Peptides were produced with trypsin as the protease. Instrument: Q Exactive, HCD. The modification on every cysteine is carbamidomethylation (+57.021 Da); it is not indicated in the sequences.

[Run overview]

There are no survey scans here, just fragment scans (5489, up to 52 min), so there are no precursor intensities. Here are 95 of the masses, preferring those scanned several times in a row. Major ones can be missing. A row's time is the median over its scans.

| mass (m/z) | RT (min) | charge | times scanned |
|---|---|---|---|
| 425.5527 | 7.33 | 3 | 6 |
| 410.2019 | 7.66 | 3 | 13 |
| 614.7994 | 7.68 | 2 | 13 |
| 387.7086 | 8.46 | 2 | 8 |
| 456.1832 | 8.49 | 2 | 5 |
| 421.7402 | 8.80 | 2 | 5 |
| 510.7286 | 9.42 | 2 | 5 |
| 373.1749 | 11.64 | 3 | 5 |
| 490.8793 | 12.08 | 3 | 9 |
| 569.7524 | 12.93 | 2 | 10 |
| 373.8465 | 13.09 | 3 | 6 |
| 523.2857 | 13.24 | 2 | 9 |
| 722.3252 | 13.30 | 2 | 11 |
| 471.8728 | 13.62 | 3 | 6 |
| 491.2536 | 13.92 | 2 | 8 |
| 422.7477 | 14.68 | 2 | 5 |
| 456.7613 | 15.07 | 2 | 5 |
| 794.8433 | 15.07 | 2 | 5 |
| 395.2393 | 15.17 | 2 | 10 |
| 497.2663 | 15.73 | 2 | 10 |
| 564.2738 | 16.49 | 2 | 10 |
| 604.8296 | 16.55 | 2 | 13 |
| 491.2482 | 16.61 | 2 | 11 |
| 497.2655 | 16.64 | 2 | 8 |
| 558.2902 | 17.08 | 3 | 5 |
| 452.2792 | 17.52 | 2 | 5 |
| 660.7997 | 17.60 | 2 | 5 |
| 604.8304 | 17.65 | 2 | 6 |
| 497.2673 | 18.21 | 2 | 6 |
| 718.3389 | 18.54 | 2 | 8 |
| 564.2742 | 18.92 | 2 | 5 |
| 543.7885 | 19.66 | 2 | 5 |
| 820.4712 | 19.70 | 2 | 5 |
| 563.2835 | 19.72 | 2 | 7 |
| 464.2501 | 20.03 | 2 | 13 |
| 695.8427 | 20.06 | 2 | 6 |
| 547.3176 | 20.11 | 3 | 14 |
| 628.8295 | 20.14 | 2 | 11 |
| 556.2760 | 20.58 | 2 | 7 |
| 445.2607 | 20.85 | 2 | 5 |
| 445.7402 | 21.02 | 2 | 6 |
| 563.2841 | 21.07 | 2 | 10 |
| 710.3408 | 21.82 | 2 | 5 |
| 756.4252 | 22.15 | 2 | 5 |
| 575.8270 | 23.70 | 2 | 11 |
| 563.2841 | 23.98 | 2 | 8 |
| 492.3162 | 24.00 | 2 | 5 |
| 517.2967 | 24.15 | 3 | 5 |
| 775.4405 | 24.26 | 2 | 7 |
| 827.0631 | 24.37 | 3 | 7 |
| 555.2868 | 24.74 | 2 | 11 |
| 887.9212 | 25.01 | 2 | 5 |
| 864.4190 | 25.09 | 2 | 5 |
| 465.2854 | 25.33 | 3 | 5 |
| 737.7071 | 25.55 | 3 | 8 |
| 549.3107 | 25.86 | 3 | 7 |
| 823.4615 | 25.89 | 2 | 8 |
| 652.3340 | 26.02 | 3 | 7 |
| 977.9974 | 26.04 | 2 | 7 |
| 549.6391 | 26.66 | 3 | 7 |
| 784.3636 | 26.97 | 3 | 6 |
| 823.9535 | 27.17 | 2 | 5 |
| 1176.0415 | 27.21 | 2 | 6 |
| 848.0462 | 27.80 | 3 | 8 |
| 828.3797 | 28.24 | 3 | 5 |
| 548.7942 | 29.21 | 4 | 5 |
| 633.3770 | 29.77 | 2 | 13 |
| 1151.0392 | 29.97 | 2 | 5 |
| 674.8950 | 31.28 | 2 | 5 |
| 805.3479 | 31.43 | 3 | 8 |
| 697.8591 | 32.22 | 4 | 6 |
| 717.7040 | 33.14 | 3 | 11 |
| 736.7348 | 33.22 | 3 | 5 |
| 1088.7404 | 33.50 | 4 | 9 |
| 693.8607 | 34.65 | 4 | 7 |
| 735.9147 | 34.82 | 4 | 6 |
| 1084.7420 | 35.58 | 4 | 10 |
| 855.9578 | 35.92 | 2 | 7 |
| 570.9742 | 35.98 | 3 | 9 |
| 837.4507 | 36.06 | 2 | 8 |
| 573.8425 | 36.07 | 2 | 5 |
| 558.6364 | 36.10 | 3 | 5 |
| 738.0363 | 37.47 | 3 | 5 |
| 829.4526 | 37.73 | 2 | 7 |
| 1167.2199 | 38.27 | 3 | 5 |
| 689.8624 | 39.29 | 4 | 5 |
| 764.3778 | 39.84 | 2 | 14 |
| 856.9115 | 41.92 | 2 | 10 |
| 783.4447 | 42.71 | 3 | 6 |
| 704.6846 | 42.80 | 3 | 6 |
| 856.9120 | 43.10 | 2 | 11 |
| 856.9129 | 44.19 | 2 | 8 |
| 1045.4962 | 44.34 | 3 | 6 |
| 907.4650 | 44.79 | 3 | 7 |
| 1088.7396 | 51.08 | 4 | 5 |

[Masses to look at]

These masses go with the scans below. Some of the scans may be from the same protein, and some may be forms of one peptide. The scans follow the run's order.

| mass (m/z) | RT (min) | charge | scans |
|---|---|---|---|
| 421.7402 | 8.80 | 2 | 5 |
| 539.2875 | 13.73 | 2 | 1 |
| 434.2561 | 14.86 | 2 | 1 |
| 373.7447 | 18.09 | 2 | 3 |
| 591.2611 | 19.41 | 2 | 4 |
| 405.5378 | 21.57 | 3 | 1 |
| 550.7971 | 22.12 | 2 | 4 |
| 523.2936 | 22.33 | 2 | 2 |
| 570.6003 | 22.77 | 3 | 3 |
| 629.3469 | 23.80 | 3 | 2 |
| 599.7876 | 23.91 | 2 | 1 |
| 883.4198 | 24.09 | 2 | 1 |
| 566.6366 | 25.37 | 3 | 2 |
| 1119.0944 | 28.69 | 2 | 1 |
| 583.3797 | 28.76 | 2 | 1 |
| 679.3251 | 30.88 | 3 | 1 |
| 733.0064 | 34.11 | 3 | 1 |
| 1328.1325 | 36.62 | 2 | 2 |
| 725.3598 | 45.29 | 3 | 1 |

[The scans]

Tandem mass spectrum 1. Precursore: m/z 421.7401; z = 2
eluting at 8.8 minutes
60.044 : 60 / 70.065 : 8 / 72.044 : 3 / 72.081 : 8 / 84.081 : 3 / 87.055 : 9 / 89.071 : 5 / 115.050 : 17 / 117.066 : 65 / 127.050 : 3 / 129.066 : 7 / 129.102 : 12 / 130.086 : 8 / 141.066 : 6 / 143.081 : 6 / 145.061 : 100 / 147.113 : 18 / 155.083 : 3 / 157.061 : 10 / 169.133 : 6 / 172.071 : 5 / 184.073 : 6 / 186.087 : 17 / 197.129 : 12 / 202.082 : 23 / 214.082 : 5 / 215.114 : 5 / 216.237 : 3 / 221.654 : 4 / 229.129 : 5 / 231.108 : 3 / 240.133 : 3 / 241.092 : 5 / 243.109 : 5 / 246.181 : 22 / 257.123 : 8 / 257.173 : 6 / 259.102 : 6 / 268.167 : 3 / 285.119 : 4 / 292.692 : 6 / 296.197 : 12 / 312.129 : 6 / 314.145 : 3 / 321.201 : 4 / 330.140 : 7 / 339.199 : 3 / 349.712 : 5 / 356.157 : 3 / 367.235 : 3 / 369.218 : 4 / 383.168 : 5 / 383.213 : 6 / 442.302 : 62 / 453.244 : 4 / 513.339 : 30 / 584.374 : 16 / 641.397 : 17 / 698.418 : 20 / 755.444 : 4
Sequences that fit:
  SGGGAAPVVK | firm, 99%
Matched peaks: 147.113 [y1 +K], 246.181 [y2 +V], 442.302 [y4 +PV], 513.339 [y5 +A], 257.173 [y5++], 584.374 [y6 +A], 292.692 [y6++], 641.397 [y7 +G], 321.201 [y7++], 698.418 [y8 +G], 349.712 [y8++], 755.444 [y9 +G], 145.061 [b2 +SG], 202.082 [b3 +G], 259.102 [b4 +G], 330.140 [b5 +A], 129.102 [y1-H2O], 130.086 [y1-NH3], 127.050 [b2-H2O], 184.073 [b3-H2O], 241.092 [b4-H2O], 312.129 [b5-H2O], 383.168 [b6-H2O], 60.044 [a1], 117.066 [a2], 231.108 [a4], 87.055 [internal GG-CO], 115.050 [internal GG], 129.066 [internal GA], 143.081 [internal AA], 169.133 [internal PV-CO], 172.071 [internal GGG], 186.087 [internal GGA], 197.129 [internal PV], 240.133 [internal AAP], 243.109 [internal GGGA], 257.123 [internal GGAA], 268.167 [internal APV], 296.197 [internal PVV], 367.235 [internal APVV], 70.065 [P immonium], 72.081 [V immonium], 84.081 [K-NH3 immonium]

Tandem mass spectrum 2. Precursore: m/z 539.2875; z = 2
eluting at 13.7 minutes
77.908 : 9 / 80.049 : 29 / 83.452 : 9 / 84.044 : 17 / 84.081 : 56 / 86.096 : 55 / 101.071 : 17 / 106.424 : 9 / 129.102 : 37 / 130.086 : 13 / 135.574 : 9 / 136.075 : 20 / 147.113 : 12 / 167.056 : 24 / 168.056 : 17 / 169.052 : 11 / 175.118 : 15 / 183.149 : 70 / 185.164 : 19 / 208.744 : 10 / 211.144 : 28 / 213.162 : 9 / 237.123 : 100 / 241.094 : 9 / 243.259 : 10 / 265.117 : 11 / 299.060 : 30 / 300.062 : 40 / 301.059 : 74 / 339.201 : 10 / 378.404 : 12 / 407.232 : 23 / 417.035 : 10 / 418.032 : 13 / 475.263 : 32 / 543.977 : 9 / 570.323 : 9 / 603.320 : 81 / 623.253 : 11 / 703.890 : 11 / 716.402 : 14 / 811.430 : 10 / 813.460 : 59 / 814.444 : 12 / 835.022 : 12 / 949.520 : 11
Sequences that fit:
  TYPIQGATAR | firm, 99%
Matched peaks: 175.118 [y1 +R], 716.402 [y7], 813.460 [y8 +P], 407.232 [y8++], 265.117 [b2 +TY], 475.263 [b4 +PI], 603.320 [b5 +Q], 237.123 [a2], 339.201 [internal PIQ], 84.044 [Q-NH3 immonium], 86.096 [L/I immonium], 101.071 [Q immonium], 136.075 [Y immonium]

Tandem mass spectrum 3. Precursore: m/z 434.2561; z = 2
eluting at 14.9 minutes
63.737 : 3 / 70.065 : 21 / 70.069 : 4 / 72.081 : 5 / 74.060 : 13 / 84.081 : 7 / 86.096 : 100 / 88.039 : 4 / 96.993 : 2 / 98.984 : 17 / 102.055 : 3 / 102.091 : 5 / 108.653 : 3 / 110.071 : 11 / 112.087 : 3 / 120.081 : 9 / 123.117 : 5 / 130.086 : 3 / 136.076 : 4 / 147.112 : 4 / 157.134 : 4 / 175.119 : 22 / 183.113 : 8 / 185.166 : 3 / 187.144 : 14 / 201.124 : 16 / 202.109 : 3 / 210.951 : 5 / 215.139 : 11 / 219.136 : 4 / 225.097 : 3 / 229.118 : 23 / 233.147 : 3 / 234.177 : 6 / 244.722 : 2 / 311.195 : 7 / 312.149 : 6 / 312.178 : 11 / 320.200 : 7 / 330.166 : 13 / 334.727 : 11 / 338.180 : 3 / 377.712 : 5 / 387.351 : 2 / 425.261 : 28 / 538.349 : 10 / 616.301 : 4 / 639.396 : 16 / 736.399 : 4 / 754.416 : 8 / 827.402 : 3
Sequences that fit:
  LDTLLHR | firm, 99%
Matched peaks: 175.119 [y1 +R], 312.178 [y2 +H], 425.261 [y3 +L], 538.349 [y4 +L], 639.396 [y5 +T], 320.200 [y5++], 754.416 [y6 +D], 377.712 [y6++], 229.118 [b2 +LD], 330.166 [b3 +T], 311.195 [y5-H2O++], 736.399 [y6-H2O], 201.124 [a2], 187.144 [internal TL-CO], 215.139 [internal TL], 74.060 [T immonium], 86.096 [L/I immonium], 88.039 [D immonium], 110.071 [H immonium], 112.087 [R-NH3 immonium]

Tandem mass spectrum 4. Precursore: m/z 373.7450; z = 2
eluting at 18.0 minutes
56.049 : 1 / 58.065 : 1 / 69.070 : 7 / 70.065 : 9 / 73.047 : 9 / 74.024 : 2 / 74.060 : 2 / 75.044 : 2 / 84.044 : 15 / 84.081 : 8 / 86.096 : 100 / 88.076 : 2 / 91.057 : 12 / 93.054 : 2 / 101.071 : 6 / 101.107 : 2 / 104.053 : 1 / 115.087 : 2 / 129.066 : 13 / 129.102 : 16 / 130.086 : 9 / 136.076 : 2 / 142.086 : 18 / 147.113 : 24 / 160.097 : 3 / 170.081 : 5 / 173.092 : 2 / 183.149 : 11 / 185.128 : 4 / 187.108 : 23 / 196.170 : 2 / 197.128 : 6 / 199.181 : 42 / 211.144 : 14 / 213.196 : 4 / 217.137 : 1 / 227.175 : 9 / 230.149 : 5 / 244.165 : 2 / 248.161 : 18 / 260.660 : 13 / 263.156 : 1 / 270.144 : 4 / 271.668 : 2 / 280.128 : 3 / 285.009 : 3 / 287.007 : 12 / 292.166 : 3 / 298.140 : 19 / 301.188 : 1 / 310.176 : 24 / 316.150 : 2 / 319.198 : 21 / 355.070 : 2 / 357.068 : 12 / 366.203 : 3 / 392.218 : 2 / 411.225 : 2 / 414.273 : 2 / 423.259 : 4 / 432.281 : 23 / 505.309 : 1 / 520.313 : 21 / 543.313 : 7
Sequences that fit: unknown

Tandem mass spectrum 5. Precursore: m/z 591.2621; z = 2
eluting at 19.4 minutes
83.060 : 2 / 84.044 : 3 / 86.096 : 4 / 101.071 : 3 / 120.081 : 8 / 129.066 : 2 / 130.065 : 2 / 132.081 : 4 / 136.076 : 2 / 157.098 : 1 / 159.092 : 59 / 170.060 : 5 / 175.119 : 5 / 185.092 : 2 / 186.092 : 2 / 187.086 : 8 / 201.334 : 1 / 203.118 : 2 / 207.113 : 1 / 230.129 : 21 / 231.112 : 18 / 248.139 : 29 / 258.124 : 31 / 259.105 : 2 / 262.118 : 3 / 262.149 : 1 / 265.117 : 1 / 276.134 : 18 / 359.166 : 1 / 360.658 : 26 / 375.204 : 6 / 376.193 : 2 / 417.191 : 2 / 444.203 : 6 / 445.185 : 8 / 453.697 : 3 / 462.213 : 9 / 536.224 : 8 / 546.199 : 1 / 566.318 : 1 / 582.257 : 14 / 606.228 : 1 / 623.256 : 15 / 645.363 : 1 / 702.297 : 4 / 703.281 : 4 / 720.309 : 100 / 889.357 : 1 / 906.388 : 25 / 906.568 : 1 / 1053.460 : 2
Sequences that fit:
  QFWPSCNSR | firm, 99%
Matched peaks: 175.119 [y1 +R], 262.149 [y2 +S], 376.193 [y3 +N], 536.224 [y4 +C], 623.256 [y5 +S], 720.309 [y6 +P], 360.658 [y6++], 906.388 [y7 +W], 453.697 [y7++], 1053.460 [y8 +F], 276.134 [b2 +QF], 462.213 [b3 +W], 359.166 [y3-NH3], 606.228 [y5-NH3], 702.297 [y6-H2O], 703.281 [y6-NH3], 889.357 [y7-NH3], 258.124 [b2-H2O], 259.105 [b2-NH3], 444.203 [b3-H2O], 445.185 [b3-NH3], 101.071 [a1], 248.139 [a2], 582.257 [p-H2O++], 157.098 [internal PS-CO], 185.092 [internal PS], 546.199 [internal PSCNS], 84.044 [Q-NH3 immonium], 120.081 [F immonium], 159.092 [W immonium]

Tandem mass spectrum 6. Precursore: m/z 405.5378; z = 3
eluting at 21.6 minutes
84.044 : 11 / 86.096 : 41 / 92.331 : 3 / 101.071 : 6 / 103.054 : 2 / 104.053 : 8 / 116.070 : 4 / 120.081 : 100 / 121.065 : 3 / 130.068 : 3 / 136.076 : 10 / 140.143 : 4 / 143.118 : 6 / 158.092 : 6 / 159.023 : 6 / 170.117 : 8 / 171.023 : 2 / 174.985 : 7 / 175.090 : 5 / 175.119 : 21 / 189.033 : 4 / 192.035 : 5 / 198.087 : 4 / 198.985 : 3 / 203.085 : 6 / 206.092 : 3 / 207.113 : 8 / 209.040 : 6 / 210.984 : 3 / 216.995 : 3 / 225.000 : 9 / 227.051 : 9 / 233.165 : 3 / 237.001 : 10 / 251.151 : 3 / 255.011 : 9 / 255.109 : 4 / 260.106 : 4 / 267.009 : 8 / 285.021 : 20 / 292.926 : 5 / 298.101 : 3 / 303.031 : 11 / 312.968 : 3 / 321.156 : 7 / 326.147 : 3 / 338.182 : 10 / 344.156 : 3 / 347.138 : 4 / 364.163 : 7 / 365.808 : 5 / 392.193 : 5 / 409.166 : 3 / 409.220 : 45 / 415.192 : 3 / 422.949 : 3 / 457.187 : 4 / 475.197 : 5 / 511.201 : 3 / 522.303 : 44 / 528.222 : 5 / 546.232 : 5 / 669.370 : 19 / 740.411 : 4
Sequences that fit:
  MAGSQAFLAYR | firm, 99%
Matched peaks: 175.119 [y1 +R], 338.182 [y2 +Y], 409.220 [y3 +A], 522.303 [y4 +L], 669.370 [y5 +F], 740.411 [y6 +A], 203.085 [b2 +MA], 260.106 [b3 +G], 347.138 [b4 +S], 475.197 [b5 +Q], 546.232 [b6 +A], 158.092 [y1-NH3], 321.156 [y2-NH3], 392.193 [y3-NH3], 457.187 [b5-H2O], 528.222 [b6-H2O], 175.090 [a2], 344.156 [internal AGSQ], 84.044 [Q-NH3 immonium], 86.096 [L/I immonium], 101.071 [Q immonium], 104.053 [M immonium], 120.081 [F immonium], 136.076 [Y immonium]

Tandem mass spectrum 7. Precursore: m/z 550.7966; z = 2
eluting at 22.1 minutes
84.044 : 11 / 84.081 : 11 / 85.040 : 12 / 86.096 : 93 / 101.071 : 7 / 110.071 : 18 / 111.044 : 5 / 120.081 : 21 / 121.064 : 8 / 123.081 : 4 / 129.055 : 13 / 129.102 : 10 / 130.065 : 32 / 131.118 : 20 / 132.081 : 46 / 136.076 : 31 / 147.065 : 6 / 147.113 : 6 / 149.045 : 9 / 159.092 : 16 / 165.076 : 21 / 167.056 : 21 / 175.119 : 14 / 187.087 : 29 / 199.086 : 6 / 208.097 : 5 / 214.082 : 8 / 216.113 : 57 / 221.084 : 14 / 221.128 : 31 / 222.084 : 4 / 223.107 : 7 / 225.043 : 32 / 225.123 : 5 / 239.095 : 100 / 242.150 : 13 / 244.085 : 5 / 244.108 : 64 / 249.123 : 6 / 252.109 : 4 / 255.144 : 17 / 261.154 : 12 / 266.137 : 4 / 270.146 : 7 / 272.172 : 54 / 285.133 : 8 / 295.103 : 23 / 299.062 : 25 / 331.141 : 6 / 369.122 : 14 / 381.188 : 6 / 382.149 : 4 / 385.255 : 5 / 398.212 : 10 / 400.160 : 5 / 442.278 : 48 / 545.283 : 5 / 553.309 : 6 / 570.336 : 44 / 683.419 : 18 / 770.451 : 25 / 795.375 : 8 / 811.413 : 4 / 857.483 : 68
Sequences that fit:
  GWSSLQGIPR | firm, 99%
Matched peaks: 175.119 [y1 +R], 272.172 [y2 +P], 385.255 [y3 +I], 442.278 [y4 +G], 570.336 [y5 +Q], 683.419 [y6 +L], 770.451 [y7 +S], 857.483 [y8 +S], 244.108 [b2 +GW], 331.141 [b3 +S], 255.144 [y2-NH3], 553.309 [y5-NH3], 400.160 [b4-H2O], 811.413 [b8-H2O], 216.113 [a2], 242.150 [internal LQ], 84.044 [Q-NH3 immonium], 86.096 [L/I immonium], 101.071 [Q immonium], 159.092 [W immonium]

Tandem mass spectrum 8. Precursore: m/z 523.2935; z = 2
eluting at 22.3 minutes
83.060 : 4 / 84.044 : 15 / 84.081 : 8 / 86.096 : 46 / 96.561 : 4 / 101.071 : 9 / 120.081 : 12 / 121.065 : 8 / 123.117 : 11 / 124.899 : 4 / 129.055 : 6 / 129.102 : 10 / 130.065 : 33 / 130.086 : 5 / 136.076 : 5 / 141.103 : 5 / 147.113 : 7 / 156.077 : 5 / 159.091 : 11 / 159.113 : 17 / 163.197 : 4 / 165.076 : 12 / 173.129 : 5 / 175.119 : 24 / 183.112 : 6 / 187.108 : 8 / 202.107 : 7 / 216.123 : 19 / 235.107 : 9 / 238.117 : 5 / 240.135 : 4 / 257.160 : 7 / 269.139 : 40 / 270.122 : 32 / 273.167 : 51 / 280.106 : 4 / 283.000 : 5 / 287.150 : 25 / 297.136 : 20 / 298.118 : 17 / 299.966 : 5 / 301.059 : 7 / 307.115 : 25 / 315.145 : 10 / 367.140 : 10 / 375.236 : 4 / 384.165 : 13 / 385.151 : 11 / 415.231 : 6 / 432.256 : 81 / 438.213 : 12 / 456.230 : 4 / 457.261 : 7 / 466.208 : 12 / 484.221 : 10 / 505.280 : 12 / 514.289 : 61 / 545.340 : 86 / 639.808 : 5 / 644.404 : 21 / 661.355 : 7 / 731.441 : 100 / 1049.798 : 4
Sequences that fit:
  QWSVIGTVR | firm, 99%
Matched peaks: 175.119 [y1 +R], 375.236 [y3 +TV], 432.256 [y4 +G], 545.340 [y5 +I], 644.404 [y6 +V], 731.441 [y7 +S], 315.145 [b2 +QW], 257.160 [y2-NH3], 415.231 [y4-NH3], 297.136 [b2-H2O], 298.118 [b2-NH3], 384.165 [b3-H2O], 385.151 [b3-NH3], 484.221 [b4-NH3], 101.071 [a1], 287.150 [a2], 514.289 [p-H2O++], 159.113 [internal SV-CO], 187.108 [internal SV], 84.044 [Q-NH3 immonium], 86.096 [L/I immonium], 159.091 [W immonium]

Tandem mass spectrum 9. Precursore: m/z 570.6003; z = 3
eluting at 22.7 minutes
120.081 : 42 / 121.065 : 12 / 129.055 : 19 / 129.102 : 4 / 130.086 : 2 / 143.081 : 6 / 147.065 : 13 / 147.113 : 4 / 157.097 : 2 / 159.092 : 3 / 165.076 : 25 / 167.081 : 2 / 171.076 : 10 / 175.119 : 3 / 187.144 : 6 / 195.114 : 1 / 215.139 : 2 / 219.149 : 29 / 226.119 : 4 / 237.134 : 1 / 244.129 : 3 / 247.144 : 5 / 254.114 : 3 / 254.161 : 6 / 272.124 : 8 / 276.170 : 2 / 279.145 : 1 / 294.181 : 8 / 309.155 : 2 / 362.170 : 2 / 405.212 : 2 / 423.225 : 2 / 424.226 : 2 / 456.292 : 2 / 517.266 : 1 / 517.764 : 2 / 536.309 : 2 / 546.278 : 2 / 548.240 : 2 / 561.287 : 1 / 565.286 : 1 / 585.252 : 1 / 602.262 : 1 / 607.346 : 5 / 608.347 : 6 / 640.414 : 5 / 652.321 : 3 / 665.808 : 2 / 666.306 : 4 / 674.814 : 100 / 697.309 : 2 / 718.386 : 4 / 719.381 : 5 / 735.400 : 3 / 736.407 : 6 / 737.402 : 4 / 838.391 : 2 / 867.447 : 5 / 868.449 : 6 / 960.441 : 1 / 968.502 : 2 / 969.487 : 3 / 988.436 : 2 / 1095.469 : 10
Sequences that fit:
  FVDPRPCGESGFWR | firm, 99%
Matched peaks: 175.119 [y1 +R], 565.286 [y4 +GFW], 652.321 [y5 +S], 838.391 [y7 +GE], 1095.469 [y9 +PC], 548.240 [y9++], 674.814 [y11++ +PR], 247.144 [b2 +FV], 362.170 [b3 +D], 665.808 [y11-H2O++], 219.149 [a2], 254.161 [internal PR], 697.309 [internal PRPCGE], 120.081 [F immonium], 159.092 [W immonium]

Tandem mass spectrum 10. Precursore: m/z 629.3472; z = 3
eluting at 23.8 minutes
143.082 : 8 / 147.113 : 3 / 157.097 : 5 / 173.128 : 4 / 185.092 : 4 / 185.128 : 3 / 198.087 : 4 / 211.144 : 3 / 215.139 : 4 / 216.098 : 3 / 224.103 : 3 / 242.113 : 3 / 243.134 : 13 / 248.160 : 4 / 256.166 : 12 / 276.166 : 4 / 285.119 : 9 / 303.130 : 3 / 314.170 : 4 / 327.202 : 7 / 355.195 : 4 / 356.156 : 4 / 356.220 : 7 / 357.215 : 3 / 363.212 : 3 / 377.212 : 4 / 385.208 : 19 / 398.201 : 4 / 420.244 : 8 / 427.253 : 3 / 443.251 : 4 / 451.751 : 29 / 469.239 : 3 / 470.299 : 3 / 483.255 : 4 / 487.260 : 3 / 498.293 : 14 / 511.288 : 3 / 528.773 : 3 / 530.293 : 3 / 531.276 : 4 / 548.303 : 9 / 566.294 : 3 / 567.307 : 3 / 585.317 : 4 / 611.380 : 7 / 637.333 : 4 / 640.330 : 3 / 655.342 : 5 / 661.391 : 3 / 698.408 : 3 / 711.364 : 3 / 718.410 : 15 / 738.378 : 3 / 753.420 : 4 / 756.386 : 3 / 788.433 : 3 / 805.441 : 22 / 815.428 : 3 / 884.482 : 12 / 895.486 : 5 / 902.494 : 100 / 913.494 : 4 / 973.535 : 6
Sequences that fit:
  AAIEILSNTAPSGIQTATK | firm, 99%
Matched peaks: 147.113 [y1 +K], 248.160 [y2 +T], 420.244 [y4 +TA], 548.303 [y5 +Q], 661.391 [y6 +I], 718.410 [y7 +G], 805.441 [y8 +S], 902.494 [y9 +P], 451.751 [y9++], 973.535 [y10 +A], 143.082 [b2 +AA], 256.166 [b3 +I], 385.208 [b4 +E], 498.293 [b5 +I], 611.380 [b6 +L], 698.408 [b7 +S], 913.494 [b9 +NT], 530.293 [y5-H2O], 531.276 [y5-NH3], 884.482 [y9-H2O], 895.486 [b9-H2O], 357.215 [a4], 470.299 [a5], 157.097 [internal PS-CO], 185.092 [internal PS], 185.128 [internal AI], 198.087 [internal NT-H2O], 215.139 [internal IE-CO], 216.098 [internal NT], 224.103 [internal PSG-H2O], 242.113 [internal PSG], 243.134 [internal IE], 285.119 [internal SNT-H2O], 303.130 [internal SNT], 314.170 [internal AIE], 355.195 [internal PSGI], 356.220 [internal IEI], 427.253 [internal AIEI], 443.251 [internal EILS], 483.255 [internal PSGIQ]

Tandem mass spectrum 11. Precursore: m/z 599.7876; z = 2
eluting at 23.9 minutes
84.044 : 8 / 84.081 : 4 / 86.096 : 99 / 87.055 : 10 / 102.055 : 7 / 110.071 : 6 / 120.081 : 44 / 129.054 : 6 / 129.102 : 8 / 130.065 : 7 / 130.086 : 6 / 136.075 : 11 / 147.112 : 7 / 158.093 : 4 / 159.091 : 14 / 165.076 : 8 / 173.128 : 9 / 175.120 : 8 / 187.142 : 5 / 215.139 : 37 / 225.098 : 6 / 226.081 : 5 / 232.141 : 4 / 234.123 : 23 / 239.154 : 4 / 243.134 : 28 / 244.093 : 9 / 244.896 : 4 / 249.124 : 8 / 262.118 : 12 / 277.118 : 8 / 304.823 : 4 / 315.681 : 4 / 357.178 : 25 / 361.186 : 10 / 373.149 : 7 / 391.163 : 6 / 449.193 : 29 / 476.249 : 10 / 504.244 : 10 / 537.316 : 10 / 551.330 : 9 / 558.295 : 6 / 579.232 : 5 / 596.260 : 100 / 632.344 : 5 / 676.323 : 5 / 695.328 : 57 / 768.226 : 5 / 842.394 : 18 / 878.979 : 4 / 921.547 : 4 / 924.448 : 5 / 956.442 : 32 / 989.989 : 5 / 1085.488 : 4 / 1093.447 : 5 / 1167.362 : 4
Sequences that fit:
  LENFVFGCGR | firm, 99%
Matched peaks: 175.120 [y1 +R], 232.141 [y2 +G], 449.193 [y4 +GC], 596.260 [y5 +F], 695.328 [y6 +V], 842.394 [y7 +F], 956.442 [y8 +N], 1085.488 [y9 +E], 243.134 [b2 +LE], 357.178 [b3 +N], 504.244 [b4 +F], 158.093 [y1-NH3], 579.232 [y5-NH3], 215.139 [a2], 476.249 [a4], 226.081 [internal EN-H2O], 234.123 [internal NF-CO], 244.093 [internal EN], 262.118 [internal NF], 361.186 [internal NFV], 373.149 [internal ENF-H2O], 391.163 [internal ENF], 84.044 [E-H2O immonium], 86.096 [L/I immonium], 87.055 [N immonium], 102.055 [E immonium], 120.081 [F immonium]

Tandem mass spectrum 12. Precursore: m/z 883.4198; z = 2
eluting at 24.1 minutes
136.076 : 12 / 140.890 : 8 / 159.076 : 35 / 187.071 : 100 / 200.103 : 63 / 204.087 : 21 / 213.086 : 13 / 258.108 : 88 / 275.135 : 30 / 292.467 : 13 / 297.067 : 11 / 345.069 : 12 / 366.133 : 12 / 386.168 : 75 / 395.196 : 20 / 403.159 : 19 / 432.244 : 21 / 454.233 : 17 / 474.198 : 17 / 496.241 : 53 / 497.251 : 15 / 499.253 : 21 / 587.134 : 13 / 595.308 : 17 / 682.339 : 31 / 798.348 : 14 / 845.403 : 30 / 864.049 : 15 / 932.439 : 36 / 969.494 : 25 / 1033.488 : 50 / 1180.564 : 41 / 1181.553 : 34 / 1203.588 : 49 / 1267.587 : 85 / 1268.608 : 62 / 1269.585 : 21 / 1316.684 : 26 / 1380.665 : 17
Sequences that fit:
  DAAQISFTSYSVTM[Oxidation]TK | firm, 99%
Matched peaks: 395.196 [y3 +M[Oxidation]TK], 496.241 [y4 +T], 595.308 [y5 +V], 682.339 [y6 +S], 845.403 [y7 +Y], 932.439 [y8 +S], 1033.488 [y9 +T], 1180.564 [y10 +F], 1267.587 [y11 +S], 1380.665 [y12 +I], 187.071 [b2 +DA], 258.108 [b3 +A], 386.168 [b4 +Q], 499.253 [b5 +I], 432.244 [y4-CH4SO], 969.494 [y9-CH4SO], 1203.588 [y11-CH4SO], 159.076 [a2], 200.103 [internal AQ], 136.076 [Y immonium]

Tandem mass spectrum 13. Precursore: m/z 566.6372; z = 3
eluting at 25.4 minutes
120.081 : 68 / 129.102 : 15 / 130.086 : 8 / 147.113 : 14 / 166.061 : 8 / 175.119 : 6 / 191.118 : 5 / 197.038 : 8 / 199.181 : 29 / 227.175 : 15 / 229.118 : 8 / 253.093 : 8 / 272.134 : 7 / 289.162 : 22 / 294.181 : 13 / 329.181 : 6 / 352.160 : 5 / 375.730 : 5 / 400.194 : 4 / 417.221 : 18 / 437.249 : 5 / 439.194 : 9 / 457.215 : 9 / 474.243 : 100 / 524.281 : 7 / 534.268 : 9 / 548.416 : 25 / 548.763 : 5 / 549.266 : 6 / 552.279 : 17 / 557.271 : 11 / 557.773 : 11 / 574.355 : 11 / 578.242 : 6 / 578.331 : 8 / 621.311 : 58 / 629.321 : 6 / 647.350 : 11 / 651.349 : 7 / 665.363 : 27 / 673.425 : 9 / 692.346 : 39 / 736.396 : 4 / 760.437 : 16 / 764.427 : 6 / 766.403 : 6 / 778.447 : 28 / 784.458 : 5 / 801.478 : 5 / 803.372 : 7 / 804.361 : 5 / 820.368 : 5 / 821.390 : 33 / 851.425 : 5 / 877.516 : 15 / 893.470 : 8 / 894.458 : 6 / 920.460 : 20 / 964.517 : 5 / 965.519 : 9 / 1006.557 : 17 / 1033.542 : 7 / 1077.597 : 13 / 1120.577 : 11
Sequences that fit:
  ILVDHSIVEAFGQGGR | firm, 99%
Matched peaks: 175.119 [y1 +R], 289.162 [y3 +GG], 417.221 [y4 +Q], 474.243 [y5 +G], 621.311 [y6 +F], 692.346 [y7 +A], 821.390 [y8 +E], 920.460 [y9 +V], 1033.542 [y10 +I], 1120.577 [y11 +S], 629.321 [y12++ +H], 227.175 [b2 +IL], 578.331 [b5 +VDH], 665.363 [b6 +S], 778.447 [b7 +I], 877.516 [b8 +V], 1006.557 [b9 +E], 1077.597 [b10 +A], 272.134 [y3-NH3], 400.194 [y4-NH3], 457.215 [y5-NH3], 803.372 [y8-H2O], 804.361 [y8-NH3], 552.279 [y11-NH3++], 647.350 [b6-H2O], 760.437 [b7-H2O], 199.181 [a2], 229.118 [internal VE], 253.093 [internal DH], 352.160 [internal VDH], 437.249 [internal HSIV], 439.194 [internal VDHS], 120.081 [F immonium]

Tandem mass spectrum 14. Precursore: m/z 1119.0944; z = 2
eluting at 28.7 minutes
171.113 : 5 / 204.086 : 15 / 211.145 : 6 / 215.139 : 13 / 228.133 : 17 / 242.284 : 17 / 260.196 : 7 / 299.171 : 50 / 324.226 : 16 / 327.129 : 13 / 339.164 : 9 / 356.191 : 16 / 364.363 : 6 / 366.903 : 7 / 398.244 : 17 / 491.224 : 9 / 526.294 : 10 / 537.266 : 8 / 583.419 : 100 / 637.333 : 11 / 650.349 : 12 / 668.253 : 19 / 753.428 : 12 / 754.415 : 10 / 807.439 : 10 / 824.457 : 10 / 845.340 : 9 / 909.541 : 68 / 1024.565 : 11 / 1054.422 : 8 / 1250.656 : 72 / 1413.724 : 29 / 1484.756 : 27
Sequences that fit:
  AVQVQNLAYPEDPNDPLLLK | firm, 99%
Matched peaks: 260.196 [y2 +LK], 583.419 [y5 +PLL], 909.541 [y8 +PND], 1024.565 [y9 +D], 1250.656 [y11 +PE], 1413.724 [y12 +Y], 1484.756 [y13 +A], 171.113 [b2 +AV], 299.171 [b3 +Q], 398.244 [b4 +V], 526.294 [b5 +Q], 753.428 [b7 +NL], 824.457 [b8 +A], 807.439 [b8-NH3], 211.145 [internal PL], 228.133 [internal VQ], 324.226 [internal PLL], 327.129 [internal DPN], 356.191 [internal QVQ], 537.266 [internal PNDPL], 650.349 [internal PNDPLL], 668.253 [internal PEDPND]

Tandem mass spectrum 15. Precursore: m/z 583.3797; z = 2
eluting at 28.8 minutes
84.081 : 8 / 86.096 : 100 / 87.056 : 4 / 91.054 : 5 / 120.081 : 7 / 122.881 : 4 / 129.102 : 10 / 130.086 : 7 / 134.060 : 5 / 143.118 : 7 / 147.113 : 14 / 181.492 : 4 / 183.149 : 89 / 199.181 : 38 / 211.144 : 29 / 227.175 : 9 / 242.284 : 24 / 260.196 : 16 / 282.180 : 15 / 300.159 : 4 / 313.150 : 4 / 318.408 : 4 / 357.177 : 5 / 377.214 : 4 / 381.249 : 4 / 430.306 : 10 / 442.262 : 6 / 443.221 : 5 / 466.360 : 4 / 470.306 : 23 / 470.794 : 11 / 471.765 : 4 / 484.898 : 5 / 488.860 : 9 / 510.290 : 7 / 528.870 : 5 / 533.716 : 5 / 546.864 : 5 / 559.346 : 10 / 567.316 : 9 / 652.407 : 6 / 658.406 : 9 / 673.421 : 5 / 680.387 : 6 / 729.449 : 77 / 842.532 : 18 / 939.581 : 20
Sequences that fit:
  LIPIAVEGIIK | firm, 99%
Matched peaks: 147.113 [y1 +K], 260.196 [y2 +I], 430.306 [y4 +GI], 559.346 [y5 +E], 658.406 [y6 +V], 729.449 [y7 +A], 842.532 [y8 +I], 939.581 [y9 +P], 227.175 [b2 +LI], 129.102 [y1-H2O], 130.086 [y1-NH3], 199.181 [a2], 183.149 [internal IP-CO], 211.144 [internal IP], 282.180 [internal PIA], 357.177 [internal AVEG], 381.249 [internal PIAV], 510.290 [internal PIAVE], 567.316 [internal PIAVEG], 84.081 [K-NH3 immonium], 86.096 [L/I immonium]

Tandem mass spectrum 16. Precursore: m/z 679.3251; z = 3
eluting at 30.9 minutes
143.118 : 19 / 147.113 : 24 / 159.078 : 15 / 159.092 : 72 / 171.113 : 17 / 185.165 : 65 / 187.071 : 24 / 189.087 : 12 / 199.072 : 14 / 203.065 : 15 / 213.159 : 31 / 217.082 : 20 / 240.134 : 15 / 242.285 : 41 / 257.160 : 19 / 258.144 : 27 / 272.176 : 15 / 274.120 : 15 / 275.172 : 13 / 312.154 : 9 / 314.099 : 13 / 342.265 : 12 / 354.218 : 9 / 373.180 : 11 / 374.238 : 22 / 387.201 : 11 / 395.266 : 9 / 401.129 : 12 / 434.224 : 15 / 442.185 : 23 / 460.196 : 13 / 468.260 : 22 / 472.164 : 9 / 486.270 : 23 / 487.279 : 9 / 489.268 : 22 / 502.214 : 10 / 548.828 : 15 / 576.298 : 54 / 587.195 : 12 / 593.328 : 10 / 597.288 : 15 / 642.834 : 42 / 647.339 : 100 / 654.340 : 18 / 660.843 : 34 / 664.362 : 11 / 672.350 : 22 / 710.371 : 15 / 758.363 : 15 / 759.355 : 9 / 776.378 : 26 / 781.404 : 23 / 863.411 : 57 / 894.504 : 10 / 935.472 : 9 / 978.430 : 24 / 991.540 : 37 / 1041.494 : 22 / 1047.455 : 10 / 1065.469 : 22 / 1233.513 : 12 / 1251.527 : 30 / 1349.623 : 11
Sequences that fit:
  VLWSWIGESDSEASDVQK | firm, 99%
Matched peaks: 147.113 [y1 +K], 275.172 [y2 +Q], 374.238 [y3 +V], 489.268 [y4 +D], 576.298 [y5 +S], 647.339 [y6 +A], 776.378 [y7 +E], 863.411 [y8 +S], 978.430 [y9 +D], 1065.469 [y10 +S], 1251.527 [y12 +GE], 213.159 [b2 +VL], 486.270 [b4 +WS], 672.350 [b5 +W], 257.160 [y2-H2O], 258.144 [y2-NH3], 758.363 [y7-H2O], 759.355 [y7-NH3], 1047.455 [y10-H2O], 1233.513 [y12-H2O], 468.260 [b4-H2O], 654.340 [b5-H2O], 185.165 [a2], 143.118 [internal IG-CO], 159.078 [internal AS], 171.113 [internal IG], 187.071 [internal GE], 189.087 [internal ES-CO], 199.072 [internal ES-H2O], 203.065 [internal SD], 217.082 [internal ES], 274.120 [internal WS], 387.201 [internal LWS], 442.185 [internal WSW-H2O], 460.196 [internal WSW], 159.092 [W immonium]

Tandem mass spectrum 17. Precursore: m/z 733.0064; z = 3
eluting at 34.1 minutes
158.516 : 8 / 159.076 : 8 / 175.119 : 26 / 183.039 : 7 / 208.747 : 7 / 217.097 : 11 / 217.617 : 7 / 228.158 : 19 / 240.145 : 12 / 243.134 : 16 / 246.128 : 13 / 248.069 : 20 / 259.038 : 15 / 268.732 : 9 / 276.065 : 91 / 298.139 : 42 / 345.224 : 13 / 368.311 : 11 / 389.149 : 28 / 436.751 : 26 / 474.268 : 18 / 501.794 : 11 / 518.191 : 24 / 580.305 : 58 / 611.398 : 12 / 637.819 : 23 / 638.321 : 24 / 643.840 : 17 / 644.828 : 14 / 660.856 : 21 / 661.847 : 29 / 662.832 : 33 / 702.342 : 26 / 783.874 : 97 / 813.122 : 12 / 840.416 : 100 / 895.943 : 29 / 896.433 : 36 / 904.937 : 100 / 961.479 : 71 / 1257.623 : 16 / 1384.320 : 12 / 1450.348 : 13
Sequences that fit:
  DCLELYEDATDRLEEAVR | firm, 99%
Matched peaks: 175.119 [y1 +R], 345.224 [y3 +AV], 474.268 [y4 +E], 436.751 [y7++ +RLE], 580.305 [y10++ +ATD], 637.819 [y11++ +D], 702.342 [y12++ +E], 783.874 [y13++ +Y], 840.416 [y14++ +L], 904.937 [y15++ +E], 961.479 [y16++ +L], 276.065 [b2 +DC], 389.149 [b3 +L], 518.191 [b4 +E], 248.069 [a2], 243.134 [internal LE], 638.321 [y11++ isotope]

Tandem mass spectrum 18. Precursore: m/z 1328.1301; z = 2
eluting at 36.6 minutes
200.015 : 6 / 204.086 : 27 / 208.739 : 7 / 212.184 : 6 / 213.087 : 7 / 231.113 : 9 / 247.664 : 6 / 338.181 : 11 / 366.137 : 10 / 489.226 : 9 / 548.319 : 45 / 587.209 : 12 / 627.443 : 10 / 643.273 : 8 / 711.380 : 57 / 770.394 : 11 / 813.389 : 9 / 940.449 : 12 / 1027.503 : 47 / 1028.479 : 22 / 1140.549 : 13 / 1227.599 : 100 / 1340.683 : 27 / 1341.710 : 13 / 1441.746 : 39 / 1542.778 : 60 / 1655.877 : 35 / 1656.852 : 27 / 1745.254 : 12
Sequences that fit:
  FTFGDGPDYLTTISLSNDYPIYR | firm, 99%
Matched peaks: 338.181 [y2 +YR], 548.319 [y4 +PI], 711.380 [y5 +Y], 940.449 [y7 +ND], 1140.549 [y9 +LS], 1227.599 [y10 +S], 1340.683 [y11 +I], 1441.746 [y12 +T], 1542.778 [y13 +T], 1655.877 [y14 +L], 231.113 [b2-H2O], 213.087 [internal PD]

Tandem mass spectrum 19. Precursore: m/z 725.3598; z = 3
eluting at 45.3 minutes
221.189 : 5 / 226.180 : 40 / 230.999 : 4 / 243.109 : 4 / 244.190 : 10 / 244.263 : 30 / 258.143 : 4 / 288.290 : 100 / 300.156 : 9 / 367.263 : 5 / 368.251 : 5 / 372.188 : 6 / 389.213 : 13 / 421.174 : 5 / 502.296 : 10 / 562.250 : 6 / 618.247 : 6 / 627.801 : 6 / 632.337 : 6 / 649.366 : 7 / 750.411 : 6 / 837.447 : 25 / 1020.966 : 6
Sequences that fit:
  ADIIDFSAEEFVSTFLNQK | good, 90%
Matched peaks: 389.213 [y3 +NQK], 502.296 [y4 +L], 649.366 [y5 +F], 750.411 [y6 +T], 837.447 [y7 +S], 300.156 [b3 +ADI], 258.143 [y2-NH3], 372.188 [y3-NH3], 632.337 [y5-NH3], 421.174 [internal DFSA]

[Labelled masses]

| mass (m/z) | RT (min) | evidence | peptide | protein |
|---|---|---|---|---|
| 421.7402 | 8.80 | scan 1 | SGGGAAPVVK | AIR12 |
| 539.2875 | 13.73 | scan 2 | TYPIQGATAR | SRPP |
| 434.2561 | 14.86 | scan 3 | LDTLLHR | BFRUCT4 |
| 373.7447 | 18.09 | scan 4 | unassigned | - |
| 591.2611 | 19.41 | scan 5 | QFWPSCNSR | CRK9 (or a close relative) |
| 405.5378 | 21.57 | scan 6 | MAGSQAFLAYR | AIR12 |
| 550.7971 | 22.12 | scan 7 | GWSSLQGIPR | BFRUCT4 |
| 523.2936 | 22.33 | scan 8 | QWSVIGTVR | hypothetical protein (A0A7G2FEH7) |
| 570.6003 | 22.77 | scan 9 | FVDPRPCGESGFWR | KTI7 |
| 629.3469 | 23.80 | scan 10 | AAIEILSNTAPSGIQTATK | hypothetical protein (A0A7G2FEH7) |
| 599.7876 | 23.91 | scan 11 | LENFVFGCGR | Putative aspartyl protease (Q8L9B3) |
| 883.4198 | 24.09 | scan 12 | DAAQISFTSYSVTM[Oxidation]TK | hypothetical protein (A0A7G2FEH7) |
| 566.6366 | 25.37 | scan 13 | ILVDHSIVEAFGQGGR | BFRUCT4 |
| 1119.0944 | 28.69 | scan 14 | AVQVQNLAYPEDPNDPLLLK | BFRUCT4 |
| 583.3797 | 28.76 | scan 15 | LIPIAVEGIIK | SRPP |
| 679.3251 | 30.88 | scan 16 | VLWSWIGESDSEASDVQK | BFRUCT4 |
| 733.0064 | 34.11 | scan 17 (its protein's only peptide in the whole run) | DCLELYEDATDRLEEAVR | MBB18.16 (rests on one peptide) |
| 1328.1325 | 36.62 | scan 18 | FTFGDGPDYLTTISLSNDYPIYR | KTI7 |
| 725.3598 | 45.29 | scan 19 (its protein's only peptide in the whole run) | ADIIDFSAEEFVSTFLNQK | hypothetical protein (A0A654FMC7) (rests on one peptide) |

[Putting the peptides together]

- Scans 1 and 6: 2 peptides of Auxin-induced in root cultures protein 12 (AIR12, Q94BT2, Arabidopsis thaliana). These scans cover residues 91-111 of its 252 residues.
- Scans 2 and 15: 2 peptides of Protein SEED AND ROOT HAIR PROTECTIVE PROTEIN (SRPP, O81417, Arabidopsis thaliana). These scans cover residues 37-47 and 54-63 of its 165 residues.
- Scans 3, 7, 13, 14 and 16: 5 peptides of Acid beta-fructofuranosidase 4, vacuolar (BFRUCT4, Q39041, Arabidopsis thaliana). These scans cover residues 217-236, 299-305, 402-429 and 591-606 of its 664 residues.
- Scans 8, 10 and 12: 3 peptides of hypothetical protein (AT9943_LOCUS19102, A0A7G2FEH7, Arabidopsis thaliana). These scans cover residues 228-236, 250-268 and 328-343 of its 424 residues.
- Scans 9 and 18: 2 peptides of Kunitz trypsin inhibitor 7 (KTI7, Q9M8Y9, Arabidopsis thaliana). These scans cover residues 109-122 and 159-181 of its 202 residues.